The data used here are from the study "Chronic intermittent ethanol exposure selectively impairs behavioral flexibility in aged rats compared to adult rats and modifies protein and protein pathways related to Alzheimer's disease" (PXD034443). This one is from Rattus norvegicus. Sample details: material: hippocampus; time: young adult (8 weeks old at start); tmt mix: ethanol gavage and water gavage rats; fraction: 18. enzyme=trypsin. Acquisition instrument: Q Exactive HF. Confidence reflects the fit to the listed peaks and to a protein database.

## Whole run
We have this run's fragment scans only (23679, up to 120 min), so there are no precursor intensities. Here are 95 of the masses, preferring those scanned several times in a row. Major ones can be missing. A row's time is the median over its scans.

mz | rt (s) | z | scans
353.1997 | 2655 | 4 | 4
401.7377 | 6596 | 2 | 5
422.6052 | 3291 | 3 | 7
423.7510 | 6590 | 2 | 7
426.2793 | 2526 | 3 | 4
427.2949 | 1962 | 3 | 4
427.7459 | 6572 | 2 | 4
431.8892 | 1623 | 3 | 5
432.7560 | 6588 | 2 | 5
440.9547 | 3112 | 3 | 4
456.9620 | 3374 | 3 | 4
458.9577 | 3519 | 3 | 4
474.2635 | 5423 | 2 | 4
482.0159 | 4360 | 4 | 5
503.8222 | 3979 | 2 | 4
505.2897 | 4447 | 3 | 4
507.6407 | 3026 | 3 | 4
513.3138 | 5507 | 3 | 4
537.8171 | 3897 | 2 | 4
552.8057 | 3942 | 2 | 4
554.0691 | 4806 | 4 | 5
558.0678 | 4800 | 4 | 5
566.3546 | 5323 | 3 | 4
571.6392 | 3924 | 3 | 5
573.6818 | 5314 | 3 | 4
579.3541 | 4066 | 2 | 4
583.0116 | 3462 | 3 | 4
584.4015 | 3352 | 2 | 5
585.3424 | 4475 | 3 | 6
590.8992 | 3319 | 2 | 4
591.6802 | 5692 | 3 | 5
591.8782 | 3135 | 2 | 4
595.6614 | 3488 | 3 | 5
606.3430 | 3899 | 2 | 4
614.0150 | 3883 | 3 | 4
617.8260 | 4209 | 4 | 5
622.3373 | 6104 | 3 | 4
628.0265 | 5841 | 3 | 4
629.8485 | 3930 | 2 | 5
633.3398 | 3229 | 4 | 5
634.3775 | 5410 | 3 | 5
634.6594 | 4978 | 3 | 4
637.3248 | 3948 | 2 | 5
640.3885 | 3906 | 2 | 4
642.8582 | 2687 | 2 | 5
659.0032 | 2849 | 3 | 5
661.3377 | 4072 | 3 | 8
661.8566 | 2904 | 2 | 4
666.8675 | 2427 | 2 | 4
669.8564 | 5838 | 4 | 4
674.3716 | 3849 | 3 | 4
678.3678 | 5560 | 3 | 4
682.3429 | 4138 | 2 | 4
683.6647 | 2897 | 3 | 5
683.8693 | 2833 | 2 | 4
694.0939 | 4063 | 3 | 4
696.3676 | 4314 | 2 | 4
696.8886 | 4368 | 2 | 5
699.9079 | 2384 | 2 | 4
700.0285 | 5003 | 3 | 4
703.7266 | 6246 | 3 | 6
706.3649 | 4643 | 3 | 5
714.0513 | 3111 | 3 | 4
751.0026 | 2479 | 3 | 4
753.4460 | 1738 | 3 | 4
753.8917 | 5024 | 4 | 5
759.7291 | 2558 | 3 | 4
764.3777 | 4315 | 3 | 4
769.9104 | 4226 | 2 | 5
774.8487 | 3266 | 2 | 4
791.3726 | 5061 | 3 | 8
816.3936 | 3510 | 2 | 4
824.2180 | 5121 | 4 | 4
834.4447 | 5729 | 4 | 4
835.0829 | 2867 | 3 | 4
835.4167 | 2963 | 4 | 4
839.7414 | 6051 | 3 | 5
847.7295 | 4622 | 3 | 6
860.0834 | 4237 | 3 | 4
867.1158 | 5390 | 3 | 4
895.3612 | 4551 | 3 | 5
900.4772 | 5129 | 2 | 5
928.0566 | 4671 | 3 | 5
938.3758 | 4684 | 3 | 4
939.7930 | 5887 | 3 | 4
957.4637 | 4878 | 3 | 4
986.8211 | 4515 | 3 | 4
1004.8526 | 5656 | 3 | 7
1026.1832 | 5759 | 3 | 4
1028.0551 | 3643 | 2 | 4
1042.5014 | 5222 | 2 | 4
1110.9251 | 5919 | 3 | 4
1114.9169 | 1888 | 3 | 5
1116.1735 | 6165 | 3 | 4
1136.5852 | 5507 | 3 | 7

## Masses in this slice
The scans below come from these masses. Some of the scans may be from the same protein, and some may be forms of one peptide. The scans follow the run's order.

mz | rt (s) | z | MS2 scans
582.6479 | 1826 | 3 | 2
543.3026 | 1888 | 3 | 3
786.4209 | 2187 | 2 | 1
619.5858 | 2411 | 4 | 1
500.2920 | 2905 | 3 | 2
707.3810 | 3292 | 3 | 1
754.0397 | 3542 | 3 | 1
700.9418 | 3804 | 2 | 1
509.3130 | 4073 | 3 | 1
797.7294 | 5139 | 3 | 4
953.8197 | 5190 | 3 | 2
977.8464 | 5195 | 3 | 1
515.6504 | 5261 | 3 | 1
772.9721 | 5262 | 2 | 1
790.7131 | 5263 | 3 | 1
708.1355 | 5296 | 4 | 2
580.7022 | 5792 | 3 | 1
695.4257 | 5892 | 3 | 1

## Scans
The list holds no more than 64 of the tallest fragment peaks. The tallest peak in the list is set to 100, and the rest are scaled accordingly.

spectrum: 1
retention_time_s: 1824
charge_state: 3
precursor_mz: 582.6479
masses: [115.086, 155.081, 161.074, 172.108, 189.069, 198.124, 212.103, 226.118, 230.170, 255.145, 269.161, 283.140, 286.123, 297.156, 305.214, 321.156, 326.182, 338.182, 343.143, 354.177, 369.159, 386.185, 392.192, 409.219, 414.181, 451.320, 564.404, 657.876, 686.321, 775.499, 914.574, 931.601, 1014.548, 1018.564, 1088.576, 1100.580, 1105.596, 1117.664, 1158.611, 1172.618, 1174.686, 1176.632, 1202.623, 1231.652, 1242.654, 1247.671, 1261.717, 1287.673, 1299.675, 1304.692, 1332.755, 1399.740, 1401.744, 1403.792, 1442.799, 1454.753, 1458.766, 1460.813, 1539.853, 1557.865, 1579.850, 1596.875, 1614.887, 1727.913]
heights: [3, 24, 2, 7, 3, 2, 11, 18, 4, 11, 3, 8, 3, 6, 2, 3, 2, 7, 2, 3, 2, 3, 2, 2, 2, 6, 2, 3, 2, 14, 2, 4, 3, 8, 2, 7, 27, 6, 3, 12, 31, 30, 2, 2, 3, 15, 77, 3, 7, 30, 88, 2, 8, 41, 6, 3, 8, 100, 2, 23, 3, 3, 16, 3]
Hits:
#1 MGPGAASGGERPNLK[TMTpro], probability 0.99
Protein: Ras-related protein Rab-1B (Rab1b, P10536)
Assigned peaks: 451.320 y1; 564.404 y2; 775.499 y4; 931.601 y5; 1117.664 y7; 1174.686 y8; 1261.717 y9; 1332.755 y10; 1403.792 y11; 1460.813 y12; 1557.865 y13; 1614.887 y14; 189.069 b2; 286.123 b3; 343.143 b4; 414.181 b5; 914.574 y5-17; 657.876 y10-18^2+; 1442.799 y12-18; 1539.853 y13-18; 1596.875 y14-18; 161.074 a2; 386.185 a5; 155.081 int GP; 212.103 int PN; 226.118 int PGA; 283.140 int GPGA; 297.156 int PGAA; 305.214 intact tag

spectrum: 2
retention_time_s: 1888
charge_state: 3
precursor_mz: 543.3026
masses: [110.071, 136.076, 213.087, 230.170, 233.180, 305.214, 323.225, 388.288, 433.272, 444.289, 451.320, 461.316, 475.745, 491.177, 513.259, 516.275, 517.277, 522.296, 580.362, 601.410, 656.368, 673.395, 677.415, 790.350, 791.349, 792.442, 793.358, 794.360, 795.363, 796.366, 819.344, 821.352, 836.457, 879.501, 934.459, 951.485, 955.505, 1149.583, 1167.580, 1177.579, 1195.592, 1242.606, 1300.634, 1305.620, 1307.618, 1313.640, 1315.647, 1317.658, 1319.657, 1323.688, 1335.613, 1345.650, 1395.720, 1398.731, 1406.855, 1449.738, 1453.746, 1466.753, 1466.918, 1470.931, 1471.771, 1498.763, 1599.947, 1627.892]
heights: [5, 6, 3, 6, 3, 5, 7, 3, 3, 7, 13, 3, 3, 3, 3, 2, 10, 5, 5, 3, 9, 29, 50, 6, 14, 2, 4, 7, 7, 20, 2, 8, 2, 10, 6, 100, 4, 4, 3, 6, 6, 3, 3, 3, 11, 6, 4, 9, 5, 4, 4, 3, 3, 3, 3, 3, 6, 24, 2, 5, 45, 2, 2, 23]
Hits:
#1 [TMTpro]-RPDYDPEK[TMTpro], probability 0.99
Protein: Conserved oligomeric Golgi complex subunit 5 (Cog5, A0A8I6G993)
Assigned peaks: 451.320 y1; 580.362 y2; 677.415 y3; 792.442 y4; 955.505 y5; 1167.580 y7; 461.316 b1; 673.395 b3; 836.457 b4; 951.485 b5; 1177.579 b7; 1149.583 y7-18; 656.368 b3-17; 934.459 b5-17; 1627.892 p; 213.087 int PD; 491.177 int PDYD; 136.076 imm. Y; 305.214 intact tag

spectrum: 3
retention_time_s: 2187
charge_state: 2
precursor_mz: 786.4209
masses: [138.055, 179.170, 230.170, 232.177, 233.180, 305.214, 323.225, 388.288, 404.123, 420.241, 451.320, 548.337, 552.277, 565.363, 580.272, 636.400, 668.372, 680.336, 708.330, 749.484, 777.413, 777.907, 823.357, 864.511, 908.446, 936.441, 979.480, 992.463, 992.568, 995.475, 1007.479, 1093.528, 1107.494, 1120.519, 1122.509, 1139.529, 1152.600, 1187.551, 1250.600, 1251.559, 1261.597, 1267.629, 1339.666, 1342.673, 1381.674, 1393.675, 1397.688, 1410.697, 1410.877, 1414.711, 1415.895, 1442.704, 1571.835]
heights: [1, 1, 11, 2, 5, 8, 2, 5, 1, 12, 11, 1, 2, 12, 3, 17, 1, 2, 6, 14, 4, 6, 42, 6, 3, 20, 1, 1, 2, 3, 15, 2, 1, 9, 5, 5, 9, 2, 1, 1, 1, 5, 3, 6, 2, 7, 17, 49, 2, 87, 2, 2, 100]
Hits:
#1 [TMTpro]-DC[Carbamidomethyl]QDIANK[TMTpro], probability 0.99
Protein: Fibrinogen gamma chain (Fgg, P02680)
Assigned peaks: 451.320 y1; 565.363 y2; 636.400 y3; 749.484 y4; 864.511 y5; 992.568 y6; 1152.600 y7; 420.241 b1; 580.272 b2; 708.330 b3; 823.357 b4; 936.441 b5; 1007.479 b6; 548.337 y2-17; 552.277 a2; 680.336 a3; 908.446 a5; 979.480 a6; 777.413 p-18^2+; 777.907 p-17^2+; 1571.835 p; 404.123 int C[Carbamidomethyl]QD; 305.214 intact tag

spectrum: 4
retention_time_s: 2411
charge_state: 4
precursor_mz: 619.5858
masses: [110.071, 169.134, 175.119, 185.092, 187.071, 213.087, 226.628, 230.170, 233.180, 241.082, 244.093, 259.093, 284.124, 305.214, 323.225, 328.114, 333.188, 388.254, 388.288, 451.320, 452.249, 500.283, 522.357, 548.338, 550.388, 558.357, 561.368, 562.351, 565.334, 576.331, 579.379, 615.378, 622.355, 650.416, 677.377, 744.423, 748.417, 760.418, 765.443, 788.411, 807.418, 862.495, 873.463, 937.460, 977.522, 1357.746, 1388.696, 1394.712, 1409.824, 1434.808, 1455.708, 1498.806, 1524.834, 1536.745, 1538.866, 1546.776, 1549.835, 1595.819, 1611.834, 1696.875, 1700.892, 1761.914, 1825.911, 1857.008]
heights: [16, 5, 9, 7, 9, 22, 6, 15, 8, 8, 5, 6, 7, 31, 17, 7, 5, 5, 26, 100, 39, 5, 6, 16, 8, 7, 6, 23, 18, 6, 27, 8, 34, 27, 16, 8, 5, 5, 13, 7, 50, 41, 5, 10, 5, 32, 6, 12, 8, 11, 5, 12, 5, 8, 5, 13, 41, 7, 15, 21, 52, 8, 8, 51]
Hits:
#1 [TMTpro]-M[Oxidation]LGGEEEK[TMTpro]DPDAQK[TMTpro], probability 0.99
Protein: Complexin-2 (Cplx2, P84087)
Assigned peaks: 451.320 y1; 579.379 y2; 650.416 y3; 765.443 y4; 862.495 y5; 977.522 y6; 1409.824 y7; 1538.866 y8; 452.249 b1; 565.334 b2; 622.355 b3; 937.460 b6; 1498.806 b8; 807.418 b9^2+; 1825.911 b11; 561.368 y2-18; 562.351 y2-17; 748.417 y4-17; 558.357 b3-64; 615.378 b4-64; 744.423 b5-64; 873.463 b6-64; 1434.808 b8-64; 1549.835 b9-64; 1595.819 b9-18; 1761.914 b11-64; 185.092 int DP-28; 187.071 int GE; 213.087 int DP; 241.082 int EE-18; 244.093 int GGE; 259.093 int EE; 284.124 int PDA; 328.114 int DPD; 548.338 int K[TMTpro]D; 677.377 int EK[TMTpro]D; 760.418 int K[TMTpro]DPD; 305.214 intact tag

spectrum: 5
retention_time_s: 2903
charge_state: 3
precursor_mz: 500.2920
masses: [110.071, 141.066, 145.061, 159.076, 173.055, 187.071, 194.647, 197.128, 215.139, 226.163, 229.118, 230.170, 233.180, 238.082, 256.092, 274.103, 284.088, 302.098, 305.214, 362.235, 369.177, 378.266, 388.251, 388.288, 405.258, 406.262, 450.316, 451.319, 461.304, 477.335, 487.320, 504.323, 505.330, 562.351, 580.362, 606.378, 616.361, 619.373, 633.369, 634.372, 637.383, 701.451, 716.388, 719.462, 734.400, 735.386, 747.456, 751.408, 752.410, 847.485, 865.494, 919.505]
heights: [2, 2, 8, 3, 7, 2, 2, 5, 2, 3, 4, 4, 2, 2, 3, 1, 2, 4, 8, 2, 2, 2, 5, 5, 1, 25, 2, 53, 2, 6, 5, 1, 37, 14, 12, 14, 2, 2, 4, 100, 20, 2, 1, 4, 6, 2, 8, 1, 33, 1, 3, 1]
Hits:
#1 [TMTpro]-TVEIN[Deamidated]GEK[TMTpro], probability 0.99
Protein: Ras-related protein Rab-35 (Rab35, Q5U316)
Assigned peaks: 451.319 y1; 226.163 y1^2+; 580.362 y2; 637.383 y3; 752.410 y4; 865.494 y5; 406.262 b1; 505.330 b2; 634.372 b3; 747.456 b4; 919.505 b6; 562.351 y2-18; 619.373 y3-18; 734.400 y4-18; 735.386 y4-17; 847.485 y5-18; 487.320 b2-18; 616.361 b3-18; 378.266 a1; 477.335 a2; 606.378 a3; 719.462 a4; 145.061 int N[Deamidated]G-28; 159.076 int GE-28; 173.055 int N[Deamidated]G; 187.071 int GE; 229.118 int VE; 284.088 int N[Deamidated]GE-18; 302.098 int N[Deamidated]GE; 305.214 intact tag

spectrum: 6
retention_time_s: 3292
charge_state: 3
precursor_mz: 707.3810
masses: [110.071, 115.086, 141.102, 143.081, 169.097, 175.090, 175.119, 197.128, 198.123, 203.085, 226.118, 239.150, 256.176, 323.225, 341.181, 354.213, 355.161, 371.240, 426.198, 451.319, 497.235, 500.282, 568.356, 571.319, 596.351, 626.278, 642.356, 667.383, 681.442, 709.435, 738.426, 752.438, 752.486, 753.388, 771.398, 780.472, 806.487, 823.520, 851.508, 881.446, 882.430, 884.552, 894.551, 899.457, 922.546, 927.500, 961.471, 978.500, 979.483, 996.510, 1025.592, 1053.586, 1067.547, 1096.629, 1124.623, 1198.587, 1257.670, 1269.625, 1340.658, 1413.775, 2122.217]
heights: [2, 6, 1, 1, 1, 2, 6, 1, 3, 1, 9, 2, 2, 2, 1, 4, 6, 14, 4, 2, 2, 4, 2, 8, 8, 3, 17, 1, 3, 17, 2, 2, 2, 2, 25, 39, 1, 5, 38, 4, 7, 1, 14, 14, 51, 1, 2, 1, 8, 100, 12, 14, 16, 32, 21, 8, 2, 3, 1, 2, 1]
Hits:
#1 VRPGSVLAAAMAPQEAAEPVR, probability 0.99
Protein: G protein-regulated inducer of neurite outgrowth 1 (Gprin1, A0A8I6AJM0)
Assigned peaks: 175.119 y1; 371.240 y3; 500.282 y4; 571.319 y5; 642.356 y6; 771.398 y7; 899.457 y8; 996.510 y9; 1067.547 y10; 1198.587 y11; 1269.625 y12; 1340.658 y13; 256.176 b2; 596.351 b6; 709.435 b7; 780.472 b8; 851.508 b9; 922.546 b10; 1053.586 b11; 1124.623 b12; 354.213 y3-17; 753.388 y7-18; 881.446 y8-18; 882.430 y8-17; 978.500 y9-18; 979.483 y9-17; 239.150 b2-17; 568.356 a6; 681.442 a7; 894.551 a10; 1025.592 a11; 1096.629 a12; 115.086 int AA-28; 141.102 int AP-28; 143.081 int AA; 169.097 int AP; 175.090 int AM-28; 197.128 int PV; 198.123 int PQ-28; 203.085 int AM; 226.118 int PQ; 341.181 int PGSV; 355.161 int PQE; 426.198 int APQE; 497.235 int PQEAA; 626.278 int PQEAAE

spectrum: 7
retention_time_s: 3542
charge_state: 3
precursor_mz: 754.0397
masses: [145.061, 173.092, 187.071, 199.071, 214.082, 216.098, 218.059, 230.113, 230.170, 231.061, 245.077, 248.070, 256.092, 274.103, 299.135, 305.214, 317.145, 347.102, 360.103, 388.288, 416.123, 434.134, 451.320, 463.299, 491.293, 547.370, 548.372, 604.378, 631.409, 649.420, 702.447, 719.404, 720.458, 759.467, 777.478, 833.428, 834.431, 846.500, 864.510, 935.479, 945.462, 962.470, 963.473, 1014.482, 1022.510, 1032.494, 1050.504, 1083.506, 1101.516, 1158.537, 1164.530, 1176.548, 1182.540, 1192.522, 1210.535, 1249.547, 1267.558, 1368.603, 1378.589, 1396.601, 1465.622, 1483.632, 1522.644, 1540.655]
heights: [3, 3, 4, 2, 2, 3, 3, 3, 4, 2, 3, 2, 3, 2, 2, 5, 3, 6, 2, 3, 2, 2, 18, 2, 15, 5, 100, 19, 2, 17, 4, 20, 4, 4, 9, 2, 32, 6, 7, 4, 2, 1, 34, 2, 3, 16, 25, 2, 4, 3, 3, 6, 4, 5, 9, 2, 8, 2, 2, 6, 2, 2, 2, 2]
Hits:
#1 [TMTpro]-WIDDESC[Carbamidomethyl]GESGATPK[TMTpro], probability 0.99
Protein: Archaemetzincin-2 (Amz2, Q400C7)
Assigned peaks: 451.320 y1; 548.372 y2; 649.420 y3; 720.458 y4; 777.478 y5; 864.510 y6; 491.293 b1; 604.378 b2; 719.404 b3; 834.431 b4; 963.473 b5; 1050.504 b6; 1210.535 b7; 1267.558 b8; 1396.601 b9; 1483.632 b10; 1540.655 b11; 631.409 y3-18; 702.447 y4-18; 759.467 y5-18; 846.500 y6-18; 945.462 b5-18; 1032.494 b6-18; 1192.522 b7-18; 1249.547 b8-18; 1378.589 b9-18; 1465.622 b10-18; 1522.644 b11-18; 463.299 a1; 935.479 a5; 1022.510 a6; 1182.540 a7; 1368.603 a9; 145.061 int SG; 173.092 int AT; 187.071 int GE; 216.098 int SGA; 218.059 int C[Carbamidomethyl]G; 230.113 int GAT; 231.061 int DD; 245.077 int DE; 248.070 int SC[Carbamidomethyl]; 256.092 int GES-18; 274.103 int GES; 317.145 int SGAT; 347.102 int C[Carbamidomethyl]GE; 360.103 int DDE; 434.134 int ESC[Carbamidomethyl]G; 305.214 intact tag

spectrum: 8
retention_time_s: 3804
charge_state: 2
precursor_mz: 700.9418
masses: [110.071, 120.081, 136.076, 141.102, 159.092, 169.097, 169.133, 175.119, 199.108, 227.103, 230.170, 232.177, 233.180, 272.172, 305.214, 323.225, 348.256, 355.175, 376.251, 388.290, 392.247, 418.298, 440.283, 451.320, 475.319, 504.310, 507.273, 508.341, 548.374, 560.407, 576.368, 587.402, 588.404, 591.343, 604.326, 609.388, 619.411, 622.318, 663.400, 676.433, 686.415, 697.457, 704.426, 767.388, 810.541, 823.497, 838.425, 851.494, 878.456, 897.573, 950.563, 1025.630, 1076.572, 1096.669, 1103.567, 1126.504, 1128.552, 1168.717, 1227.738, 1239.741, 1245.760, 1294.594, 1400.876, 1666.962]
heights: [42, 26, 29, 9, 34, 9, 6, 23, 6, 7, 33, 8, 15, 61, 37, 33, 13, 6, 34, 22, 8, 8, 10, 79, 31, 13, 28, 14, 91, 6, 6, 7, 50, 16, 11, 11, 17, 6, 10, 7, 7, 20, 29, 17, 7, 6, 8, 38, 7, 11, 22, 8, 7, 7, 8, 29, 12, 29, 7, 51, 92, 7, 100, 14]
Hits:
#1 [TMTpro]-AQSLFVK[TMTpro], probability 0.99
Protein: a variant or close relative of Dedicator of cytokinesis 9 (Dock9, F1LSM8)
Assigned peaks: 451.320 y1; 697.457 y3; 810.541 y4; 897.573 y5; 1025.630 y6; 376.251 b1; 504.310 b2; 591.343 b3; 704.426 b4; 851.494 b5; 950.563 b6; 440.283 y5-18^2+; 686.415 b4-18; 348.256 a1; 676.433 a4; 823.497 a5; 1400.876 p; 120.081 imm. F; 305.214 intact tag

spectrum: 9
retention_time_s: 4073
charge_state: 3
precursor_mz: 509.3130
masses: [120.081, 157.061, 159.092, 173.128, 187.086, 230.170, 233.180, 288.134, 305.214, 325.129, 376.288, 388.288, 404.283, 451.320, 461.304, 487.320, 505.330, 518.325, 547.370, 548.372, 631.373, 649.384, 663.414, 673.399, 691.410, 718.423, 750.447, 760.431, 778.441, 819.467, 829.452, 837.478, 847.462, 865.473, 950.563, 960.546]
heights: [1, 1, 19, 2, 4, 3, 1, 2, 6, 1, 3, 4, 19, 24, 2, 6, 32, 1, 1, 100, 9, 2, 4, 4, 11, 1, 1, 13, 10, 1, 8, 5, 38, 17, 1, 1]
Hits:
#1 [TMTpro]-VTWSSIPK[TMTpro], probability 0.99
Protein: Neural cell adhesion molecule L1-like protein (Chl1, M0RC17)
Assigned peaks: 451.320 y1; 548.372 y2; 404.283 b1; 505.330 b2; 691.410 b3; 778.441 b4; 865.473 b5; 487.320 b2-18; 673.399 b3-18; 760.431 b4-18; 847.462 b5-18; 960.546 b6-18; 376.288 a1; 663.414 a3; 750.447 a4; 837.478 a5; 288.134 int TW; 159.092 imm. W; 305.214 intact tag

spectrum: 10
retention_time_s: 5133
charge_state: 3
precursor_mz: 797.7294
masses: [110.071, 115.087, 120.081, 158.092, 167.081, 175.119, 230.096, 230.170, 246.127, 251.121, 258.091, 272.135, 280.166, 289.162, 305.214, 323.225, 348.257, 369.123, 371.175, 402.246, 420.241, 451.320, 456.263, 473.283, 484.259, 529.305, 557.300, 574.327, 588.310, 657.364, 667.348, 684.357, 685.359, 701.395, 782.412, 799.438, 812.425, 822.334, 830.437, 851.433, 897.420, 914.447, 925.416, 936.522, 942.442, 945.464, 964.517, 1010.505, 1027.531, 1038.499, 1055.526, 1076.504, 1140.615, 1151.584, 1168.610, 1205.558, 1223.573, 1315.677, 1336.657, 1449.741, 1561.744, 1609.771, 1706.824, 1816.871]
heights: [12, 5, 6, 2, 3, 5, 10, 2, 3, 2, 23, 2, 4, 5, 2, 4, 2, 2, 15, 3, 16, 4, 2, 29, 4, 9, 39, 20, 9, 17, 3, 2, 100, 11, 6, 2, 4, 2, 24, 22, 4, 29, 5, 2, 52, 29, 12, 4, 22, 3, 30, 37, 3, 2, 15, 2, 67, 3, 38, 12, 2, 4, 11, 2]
Hits:
#1 [TMTpro]-DHQPC[Carbamidomethyl]IIFMDEIDAIGGR, probability 0.99
Protein: 26S proteasome regulatory subunit 10B (Psmc6, A6KDZ6)
Assigned peaks: 175.119 y1; 289.162 y3; 402.246 y4; 473.283 y5; 588.310 y6; 701.395 y7; 830.437 y8; 945.464 y9; 1076.504 y10; 1223.573 y11; 1336.657 y12; 1449.741 y13; 1609.771 y14; 1706.824 y15; 420.241 b1; 557.300 b2; 685.359 b3; 782.412 b4; 942.442 b5; 1055.526 b6; 1168.610 b7; 1315.677 b8; 1561.744 b10; 158.092 y1-17; 272.135 y3-17; 812.425 y8-18; 1205.558 y11-18; 1816.871 y16-18; 667.348 b3-18; 925.416 b5-17; 1038.499 b6-17; 1151.584 b7-17; 529.305 a2; 657.364 a3; 914.447 a5; 1027.531 a6; 1140.615 a7; 230.096 int PC[Carbamidomethyl]-28; 258.091 int PC[Carbamidomethyl]; 371.175 int PC[Carbamidomethyl]I; 484.259 int PC[Carbamidomethyl]II; 110.071 imm. H; 120.081 imm. F; 305.214 intact tag

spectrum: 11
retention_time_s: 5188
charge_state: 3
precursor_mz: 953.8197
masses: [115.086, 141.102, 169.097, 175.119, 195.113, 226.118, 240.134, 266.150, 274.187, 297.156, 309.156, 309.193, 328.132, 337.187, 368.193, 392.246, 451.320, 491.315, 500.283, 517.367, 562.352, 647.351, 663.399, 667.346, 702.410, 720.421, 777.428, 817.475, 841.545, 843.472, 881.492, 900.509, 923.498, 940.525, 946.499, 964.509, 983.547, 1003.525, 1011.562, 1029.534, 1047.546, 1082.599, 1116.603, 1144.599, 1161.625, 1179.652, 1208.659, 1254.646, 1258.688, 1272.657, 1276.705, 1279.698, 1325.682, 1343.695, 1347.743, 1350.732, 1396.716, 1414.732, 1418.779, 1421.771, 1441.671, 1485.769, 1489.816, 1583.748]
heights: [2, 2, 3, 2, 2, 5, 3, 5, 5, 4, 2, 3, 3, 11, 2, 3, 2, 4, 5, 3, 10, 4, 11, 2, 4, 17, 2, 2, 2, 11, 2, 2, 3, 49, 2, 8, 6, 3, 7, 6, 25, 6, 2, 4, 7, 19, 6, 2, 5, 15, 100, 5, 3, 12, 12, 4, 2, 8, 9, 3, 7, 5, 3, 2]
Hits:
#1 [TMTpro]-SVATGPM[Oxidation]T[Phospho]PQAAAPPAAPPVFPEVR, probability 0.95
Protein: G protein-regulated inducer of neurite outgrowth 1 (Gprin1, A0A8I6AJM0)
Assigned peaks: 175.119 y1; 274.187 y2; 500.283 y4; 647.351 y5; 843.472 y7; 940.525 y8; 1011.562 y9; 1082.599 y10; 1179.652 y11; 1276.705 y12; 1347.743 y13; 1418.779 y14; 1489.816 y15; 392.246 b1; 491.315 b2; 562.352 b3; 663.399 b4; 720.421 b5; 817.475 b6; 964.509 b7; 1441.671 b11; 1583.748 b13; 923.498 y8-17; 1258.688 y12-18; 702.410 b5-18; 900.509 b7-64; 946.499 b7-18; 1047.546 b8-98; 1144.599 b9-98; 1272.657 b10-98; 1343.695 b11-98; 1414.732 b12-98; 1485.769 b13-98; 141.102 int AP-28; 169.097 int AP; 195.113 int PP; 226.118 int PQ; 240.134 int AAP; 266.150 int APP; 297.156 int PQA; 337.187 int AAPP; 368.193 int PQAA; 667.346 int PPVFPE

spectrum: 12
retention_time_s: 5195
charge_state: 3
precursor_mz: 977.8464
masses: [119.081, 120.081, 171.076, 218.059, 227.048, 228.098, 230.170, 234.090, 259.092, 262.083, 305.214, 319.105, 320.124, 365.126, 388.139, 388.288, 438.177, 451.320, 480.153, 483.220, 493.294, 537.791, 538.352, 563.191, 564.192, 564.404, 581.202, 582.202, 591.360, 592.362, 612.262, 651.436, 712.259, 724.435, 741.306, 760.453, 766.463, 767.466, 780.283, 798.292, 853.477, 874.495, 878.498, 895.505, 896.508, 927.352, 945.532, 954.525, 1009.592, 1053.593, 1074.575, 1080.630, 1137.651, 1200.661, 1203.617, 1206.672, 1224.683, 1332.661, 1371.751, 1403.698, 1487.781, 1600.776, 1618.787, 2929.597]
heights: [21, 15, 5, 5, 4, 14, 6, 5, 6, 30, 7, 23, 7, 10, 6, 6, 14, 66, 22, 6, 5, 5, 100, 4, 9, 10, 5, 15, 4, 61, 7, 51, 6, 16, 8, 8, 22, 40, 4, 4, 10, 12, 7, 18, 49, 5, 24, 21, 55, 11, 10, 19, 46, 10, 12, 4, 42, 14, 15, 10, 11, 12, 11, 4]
Hits:
#1 [TMTpro]-STVPANAEEEAQSLFVTEC[Carbamidomethyl]IK[TMTpro], probability 0.99
Protein: Dedicator of cytokinesis 9 (Dock9, F1LSM8)
Assigned peaks: 451.320 y1; 564.404 y2; 724.435 y3; 853.477 y4; 954.525 y5; 1053.593 y6; 1200.661 y7; 493.294 b2; 592.362 b3; 760.453 b5; 874.495 b6; 945.532 b7; 1074.575 b8; 1203.617 b9; 1332.661 b10; 1403.698 b11; 1618.787 b13; 1600.776 b13-18; 483.220 int PANAE; 612.262 int PANAEE; 120.081 imm. F; 305.214 intact tag

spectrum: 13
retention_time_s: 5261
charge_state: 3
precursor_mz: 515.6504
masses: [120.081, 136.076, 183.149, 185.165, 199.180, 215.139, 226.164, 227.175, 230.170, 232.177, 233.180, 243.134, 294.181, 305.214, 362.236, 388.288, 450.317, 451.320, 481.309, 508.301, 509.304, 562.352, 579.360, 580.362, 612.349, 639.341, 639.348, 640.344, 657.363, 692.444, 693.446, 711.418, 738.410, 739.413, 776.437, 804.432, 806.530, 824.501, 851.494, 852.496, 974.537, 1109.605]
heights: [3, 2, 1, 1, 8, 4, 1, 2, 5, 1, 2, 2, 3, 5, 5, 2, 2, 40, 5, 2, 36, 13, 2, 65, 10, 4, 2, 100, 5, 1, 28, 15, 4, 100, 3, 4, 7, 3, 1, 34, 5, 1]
Hits:
#1 [TMTpro]-GFMVLIEK[TMTpro], probability 0.99
Protein: Phosphatidylinositol-3,5-bisphosphate 3-phosphatase MTMR6 (Mtmr6, A0A0G2JXT6)
Assigned peaks: 451.320 y1; 226.164 y1^2+; 580.362 y2; 693.446 y3; 806.530 y4; 362.236 b1; 509.304 b2; 640.344 b3; 739.413 b4; 852.496 b5; 562.352 y2-18; 481.309 a2; 612.349 a3; 711.418 a4; 824.501 a5; 199.180 int LI-28; 215.139 int IE-28; 227.175 int LI; 243.134 int IE; 120.081 imm. F; 305.214 intact tag

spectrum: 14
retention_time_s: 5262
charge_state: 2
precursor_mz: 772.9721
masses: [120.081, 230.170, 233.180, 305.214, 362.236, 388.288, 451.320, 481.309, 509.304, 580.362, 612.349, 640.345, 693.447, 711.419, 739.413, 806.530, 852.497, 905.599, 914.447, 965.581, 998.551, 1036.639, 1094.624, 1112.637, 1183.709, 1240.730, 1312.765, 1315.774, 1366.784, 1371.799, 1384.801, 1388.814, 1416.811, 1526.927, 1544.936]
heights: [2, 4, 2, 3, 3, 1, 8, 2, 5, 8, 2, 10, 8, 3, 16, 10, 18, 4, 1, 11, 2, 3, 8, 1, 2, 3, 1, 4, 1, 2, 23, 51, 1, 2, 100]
Same neutral mass as scan 13, at another charge and at about the same time. The peaks in common include that scan's b2, b3, b4, b5, y1, y2, y3 and y4.
Hits:
#1 [TMTpro]-GFMVLIEK[TMTpro], probability 0.99
Protein: Phosphatidylinositol-3,5-bisphosphate 3-phosphatase MTMR6 (Mtmr6, A0A0G2JXT6)
Assigned peaks: 451.320 y1; 580.362 y2; 693.447 y3; 806.530 y4; 905.599 y5; 1036.639 y6; 1183.709 y7; 362.236 b1; 509.304 b2; 640.345 b3; 739.413 b4; 852.497 b5; 965.581 b6; 1094.624 b7; 481.309 a2; 612.349 a3; 711.419 a4; 1544.936 p; 120.081 imm. F; 305.214 intact tag

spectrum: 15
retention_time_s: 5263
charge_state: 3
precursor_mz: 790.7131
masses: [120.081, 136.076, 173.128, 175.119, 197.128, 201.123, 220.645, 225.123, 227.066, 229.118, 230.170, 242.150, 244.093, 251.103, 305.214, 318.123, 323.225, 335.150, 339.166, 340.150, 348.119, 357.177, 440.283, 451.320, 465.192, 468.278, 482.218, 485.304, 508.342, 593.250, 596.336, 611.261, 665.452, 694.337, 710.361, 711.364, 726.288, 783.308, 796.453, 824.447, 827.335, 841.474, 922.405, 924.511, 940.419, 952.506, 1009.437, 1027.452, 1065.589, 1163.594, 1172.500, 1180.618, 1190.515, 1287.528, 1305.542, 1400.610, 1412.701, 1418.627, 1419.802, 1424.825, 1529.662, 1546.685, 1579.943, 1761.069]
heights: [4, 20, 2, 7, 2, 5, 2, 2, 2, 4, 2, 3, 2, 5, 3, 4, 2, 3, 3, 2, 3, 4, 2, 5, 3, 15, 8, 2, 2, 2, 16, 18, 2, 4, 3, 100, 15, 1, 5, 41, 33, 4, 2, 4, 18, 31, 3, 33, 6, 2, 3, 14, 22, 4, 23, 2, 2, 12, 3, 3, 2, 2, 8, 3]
Hits:
#1 [TMTpro]-YQDLQLDYSLTDEFC[Carbamidomethyl]R, probability 0.99
Protein: Dedicator of cytokinesis 9 (Dock9, F1LSM8)
Assigned peaks: 175.119 y1; 335.150 y2; 482.218 y3; 611.261 y4; 726.288 y5; 827.335 y6; 940.419 y7; 1027.452 y8; 1190.515 y9; 1305.542 y10; 1418.627 y11; 1546.685 y12; 468.278 b1; 596.336 b2; 711.364 b3; 824.447 b4; 952.506 b5; 1065.589 b6; 1180.618 b7; 318.123 y2-17; 465.192 y3-17; 593.250 y4-18; 922.405 y7-18; 1009.437 y8-18; 1172.500 y9-18; 1287.528 y10-18; 1400.610 y11-18; 1529.662 y12-17; 694.337 b3-17; 1163.594 b7-17; 1412.701 b9-18; 440.283 a1; 796.453 a4; 924.511 a5; 173.128 int SL-28; 201.123 int SL; 229.118 int DL; 242.150 int LQ; 244.093 int QD; 251.103 int YS; 357.177 int QDL; 120.081 imm. F; 136.076 imm. Y; 305.214 intact tag

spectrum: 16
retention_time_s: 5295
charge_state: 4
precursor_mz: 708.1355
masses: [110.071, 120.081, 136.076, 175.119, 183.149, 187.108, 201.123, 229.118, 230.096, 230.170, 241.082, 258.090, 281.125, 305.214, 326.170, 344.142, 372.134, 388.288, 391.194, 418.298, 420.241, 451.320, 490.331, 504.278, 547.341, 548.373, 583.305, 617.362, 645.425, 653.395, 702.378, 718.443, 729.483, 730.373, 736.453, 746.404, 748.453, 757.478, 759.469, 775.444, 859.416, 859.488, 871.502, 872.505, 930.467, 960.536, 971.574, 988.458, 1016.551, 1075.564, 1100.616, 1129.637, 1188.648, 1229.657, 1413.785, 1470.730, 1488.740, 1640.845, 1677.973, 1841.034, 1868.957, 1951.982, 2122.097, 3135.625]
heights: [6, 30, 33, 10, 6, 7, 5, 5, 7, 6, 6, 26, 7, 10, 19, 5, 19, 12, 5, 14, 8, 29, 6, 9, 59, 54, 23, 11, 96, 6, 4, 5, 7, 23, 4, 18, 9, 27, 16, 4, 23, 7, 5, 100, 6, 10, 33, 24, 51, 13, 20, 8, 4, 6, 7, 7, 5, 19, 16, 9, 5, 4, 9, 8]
Hits:
#1 [TMTpro]-IEPIDVEEGDSIVLPC[Carbamidomethyl]NPPK[TMTpro], probability 0.99
Protein: Neural cell adhesion molecule L1-like protein (Chl1, M0RC17)
Assigned peaks: 451.320 y1; 548.373 y2; 645.425 y3; 759.469 y4; 1016.551 y6; 1129.637 y7; 418.298 b1; 547.341 b2; 757.478 b4; 872.505 b5; 971.574 b6; 1100.616 b7; 1229.657 b8; 1488.740 b11; 1470.730 b11-18; 729.483 a4; 201.123 int SI; 229.118 int ID; 230.096 int PC[Carbamidomethyl]-28; 258.090 int PC[Carbamidomethyl]; 326.170 int PID; 372.134 int PC[Carbamidomethyl]N; 305.214 intact tag

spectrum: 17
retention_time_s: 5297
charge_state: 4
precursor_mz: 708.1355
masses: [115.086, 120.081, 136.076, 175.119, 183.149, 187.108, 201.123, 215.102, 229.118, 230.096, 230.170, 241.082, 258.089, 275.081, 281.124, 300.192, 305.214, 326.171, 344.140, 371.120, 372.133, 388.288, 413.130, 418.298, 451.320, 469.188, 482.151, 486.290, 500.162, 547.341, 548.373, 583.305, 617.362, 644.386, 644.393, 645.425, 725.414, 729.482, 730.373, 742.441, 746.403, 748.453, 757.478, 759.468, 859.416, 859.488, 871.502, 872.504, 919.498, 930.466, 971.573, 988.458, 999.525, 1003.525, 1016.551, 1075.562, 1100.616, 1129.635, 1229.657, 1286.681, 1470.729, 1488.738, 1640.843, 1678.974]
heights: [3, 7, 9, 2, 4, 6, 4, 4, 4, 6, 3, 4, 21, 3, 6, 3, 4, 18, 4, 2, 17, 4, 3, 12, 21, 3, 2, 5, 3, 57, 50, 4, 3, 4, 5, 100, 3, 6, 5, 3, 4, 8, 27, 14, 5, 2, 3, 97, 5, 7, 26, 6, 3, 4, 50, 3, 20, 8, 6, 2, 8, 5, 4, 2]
Same precursor as scan 16 and at about the same time. The peaks in common include that scan's b8, b11, y1, y2, y3, y4, y6 and y7.
Hits:
#1 [TMTpro]-IEPIDVEEGDSIVLPC[Carbamidomethyl]NPPK[TMTpro], probability 0.99
Protein: Neural cell adhesion molecule L1-like protein (Chl1, M0RC17)
Assigned peaks: 451.320 y1; 548.373 y2; 645.425 y3; 759.468 y4; 919.498 y5; 1016.551 y6; 1129.635 y7; 418.298 b1; 547.341 b2; 644.393 b3; 757.478 b4; 872.504 b5; 971.573 b6; 1100.616 b7; 1229.657 b8; 1286.681 b9; 1488.738 b11; 742.441 y4-17; 999.525 y6-17; 1470.729 b11-18; 729.482 a4; 187.108 int DV-28; 201.123 int SI; 215.102 int DV; 229.118 int ID; 230.096 int PC[Carbamidomethyl]-28; 258.089 int PC[Carbamidomethyl]; 275.081 int C[Carbamidomethyl]N; 300.192 int SIV; 326.171 int PID; 372.133 int PC[Carbamidomethyl]N; 469.188 int PC[Carbamidomethyl]NP; 305.214 intact tag

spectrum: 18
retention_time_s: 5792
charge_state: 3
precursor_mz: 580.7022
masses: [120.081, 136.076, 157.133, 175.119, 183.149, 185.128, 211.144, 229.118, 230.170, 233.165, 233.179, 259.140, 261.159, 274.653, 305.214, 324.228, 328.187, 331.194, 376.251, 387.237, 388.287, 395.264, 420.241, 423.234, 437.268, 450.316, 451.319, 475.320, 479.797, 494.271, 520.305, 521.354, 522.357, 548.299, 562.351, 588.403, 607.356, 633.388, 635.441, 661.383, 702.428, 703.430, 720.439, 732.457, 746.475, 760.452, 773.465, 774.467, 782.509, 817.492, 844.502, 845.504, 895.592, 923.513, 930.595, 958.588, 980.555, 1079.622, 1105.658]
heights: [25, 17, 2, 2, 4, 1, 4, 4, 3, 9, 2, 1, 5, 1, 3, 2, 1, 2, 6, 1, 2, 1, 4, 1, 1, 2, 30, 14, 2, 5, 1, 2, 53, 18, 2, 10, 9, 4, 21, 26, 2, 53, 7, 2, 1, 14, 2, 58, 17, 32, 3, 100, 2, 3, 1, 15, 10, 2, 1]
Hits:
#1 [TMTpro]-AVLDAAIFLAK[TMTpro], probability 0.99
Protein: Phosphatidylinositol-3,5-bisphosphate 3-phosphatase MTMR6 (Mtmr6, A0A0G2JXT6)
Assigned peaks: 451.319 y1; 522.357 y2; 635.441 y3; 782.509 y4; 895.592 y5; 633.388 y9^2+; 376.251 b1; 475.320 b2; 588.403 b3; 703.430 b4; 774.467 b5; 845.504 b6; 958.588 b7; 1105.658 b8; 746.475 a5; 930.595 a7; 157.133 int AI-28; 185.128 int AI; 229.118 int LD; 233.165 int IF-28; 261.159 int IF; 328.187 int VLD; 120.081 imm. F; 305.214 intact tag

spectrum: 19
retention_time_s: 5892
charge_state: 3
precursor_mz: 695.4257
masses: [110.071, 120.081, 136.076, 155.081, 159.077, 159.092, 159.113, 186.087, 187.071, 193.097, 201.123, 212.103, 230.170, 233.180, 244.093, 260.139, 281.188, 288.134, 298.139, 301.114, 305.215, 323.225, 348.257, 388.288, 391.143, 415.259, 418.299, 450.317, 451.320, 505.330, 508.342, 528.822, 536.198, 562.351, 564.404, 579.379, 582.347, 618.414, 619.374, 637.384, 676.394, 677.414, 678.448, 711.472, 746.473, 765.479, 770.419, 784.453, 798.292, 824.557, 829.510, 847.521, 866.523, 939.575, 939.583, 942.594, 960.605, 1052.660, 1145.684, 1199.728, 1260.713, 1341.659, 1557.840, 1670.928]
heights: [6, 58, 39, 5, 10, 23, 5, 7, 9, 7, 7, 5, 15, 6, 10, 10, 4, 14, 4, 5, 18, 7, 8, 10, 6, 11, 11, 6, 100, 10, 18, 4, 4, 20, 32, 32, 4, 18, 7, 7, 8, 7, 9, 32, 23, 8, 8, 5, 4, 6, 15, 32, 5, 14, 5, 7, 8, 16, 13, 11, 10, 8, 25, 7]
Hits:
#1 [TMTpro]-LSLQTLNADIFLK[TMTpro], probability 0.99
Protein: Transmembrane protein 131 (Tmem131, A0A8I5ZM29)
Assigned peaks: 451.320 y1; 564.404 y2; 711.472 y3; 824.557 y4; 939.583 y5; 619.374 y8^2+; 418.299 b1; 505.330 b2; 618.414 b3; 746.473 b4; 847.521 b5; 960.605 b6; 1145.684 b8; 1260.713 b9; 829.510 b5-18; 942.594 b6-18; 159.077 int AD-28; 186.087 int NA; 187.071 int AD; 201.123 int SL; 301.114 int NAD; 120.081 imm. F; 305.215 intact tag

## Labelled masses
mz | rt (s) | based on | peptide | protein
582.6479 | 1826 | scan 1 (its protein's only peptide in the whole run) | MGPGAASGGERPNLK[TMTpro] | Rab1b (rests on one peptide)
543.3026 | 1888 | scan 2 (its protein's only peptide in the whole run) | [TMTpro]-RPDYDPEK[TMTpro] | Cog5 (rests on one peptide)
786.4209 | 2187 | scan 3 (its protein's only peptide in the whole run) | [TMTpro]-DC[Carbamidomethyl]QDIANK[TMTpro] | Fgg (rests on one peptide)
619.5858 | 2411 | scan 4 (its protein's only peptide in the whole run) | [TMTpro]-M[Oxidation]LGGEEEK[TMTpro]DPDAQK[TMTpro] | Cplx2 (rests on one peptide)
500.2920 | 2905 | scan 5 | [TMTpro]-TVEIN[Deamidated]GEK[TMTpro] | Rab35
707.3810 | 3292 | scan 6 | VRPGSVLAAAMAPQEAAEPVR | Gprin1
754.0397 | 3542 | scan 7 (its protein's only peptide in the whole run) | [TMTpro]-WIDDESC[Carbamidomethyl]GESGATPK[TMTpro] | Amz2 (rests on one peptide)
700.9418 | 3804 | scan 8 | [TMTpro]-AQSLFVK[TMTpro] | a variant or close relative of Dock9
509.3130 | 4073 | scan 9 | [TMTpro]-VTWSSIPK[TMTpro] | Chl1
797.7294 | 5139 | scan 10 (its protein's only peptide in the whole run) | [TMTpro]-DHQPC[Carbamidomethyl]IIFMDEIDAIGGR | Psmc6 (rests on one peptide)
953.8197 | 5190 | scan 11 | [TMTpro]-SVATGPM[Oxidation]T[Phospho]PQAAAPPAAPPVFPEVR | Gprin1
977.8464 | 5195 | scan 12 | [TMTpro]-STVPANAEEEAQSLFVTEC[Carbamidomethyl]IK[TMTpro] | Dock9
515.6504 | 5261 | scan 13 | [TMTpro]-GFMVLIEK[TMTpro] | Mtmr6
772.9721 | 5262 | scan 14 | [TMTpro]-GFMVLIEK[TMTpro] | Mtmr6
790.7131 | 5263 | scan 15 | [TMTpro]-YQDLQLDYSLTDEFC[Carbamidomethyl]R | Dock9
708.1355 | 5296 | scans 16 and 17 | [TMTpro]-IEPIDVEEGDSIVLPC[Carbamidomethyl]NPPK[TMTpro] | Chl1
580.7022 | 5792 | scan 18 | [TMTpro]-AVLDAAIFLAK[TMTpro] | Mtmr6
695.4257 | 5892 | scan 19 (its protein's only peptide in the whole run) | [TMTpro]-LSLQTLNADIFLK[TMTpro] | Tmem131 (rests on one peptide)

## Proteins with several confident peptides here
- Scans 6 and 11: 2 peptides of G protein-regulated inducer of neurite outgrowth 1 (Gprin1, A0A8I6AJM0). These scans cover residues 772-817 of its 914 residues.
- Scans 8, 12 and 15: 3 peptides of Dedicator of cytokinesis 9 (Dock9, F1LSM8) or of its close relatives.
- Scans 9, 16 and 17: 2 peptides of Neural cell adhesion molecule L1-like protein (Chl1, M0RC17). These scans cover residues 137-156 and 843-850 of its 1224 residues.
- Scans 13, 14 and 18: 2 peptides of Phosphatidylinositol-3,5-bisphosphate 3-phosphatase MTMR6 (Mtmr6, A0A0G2JXT6). These scans cover residues 351-361 and 401-408 of its 655 residues.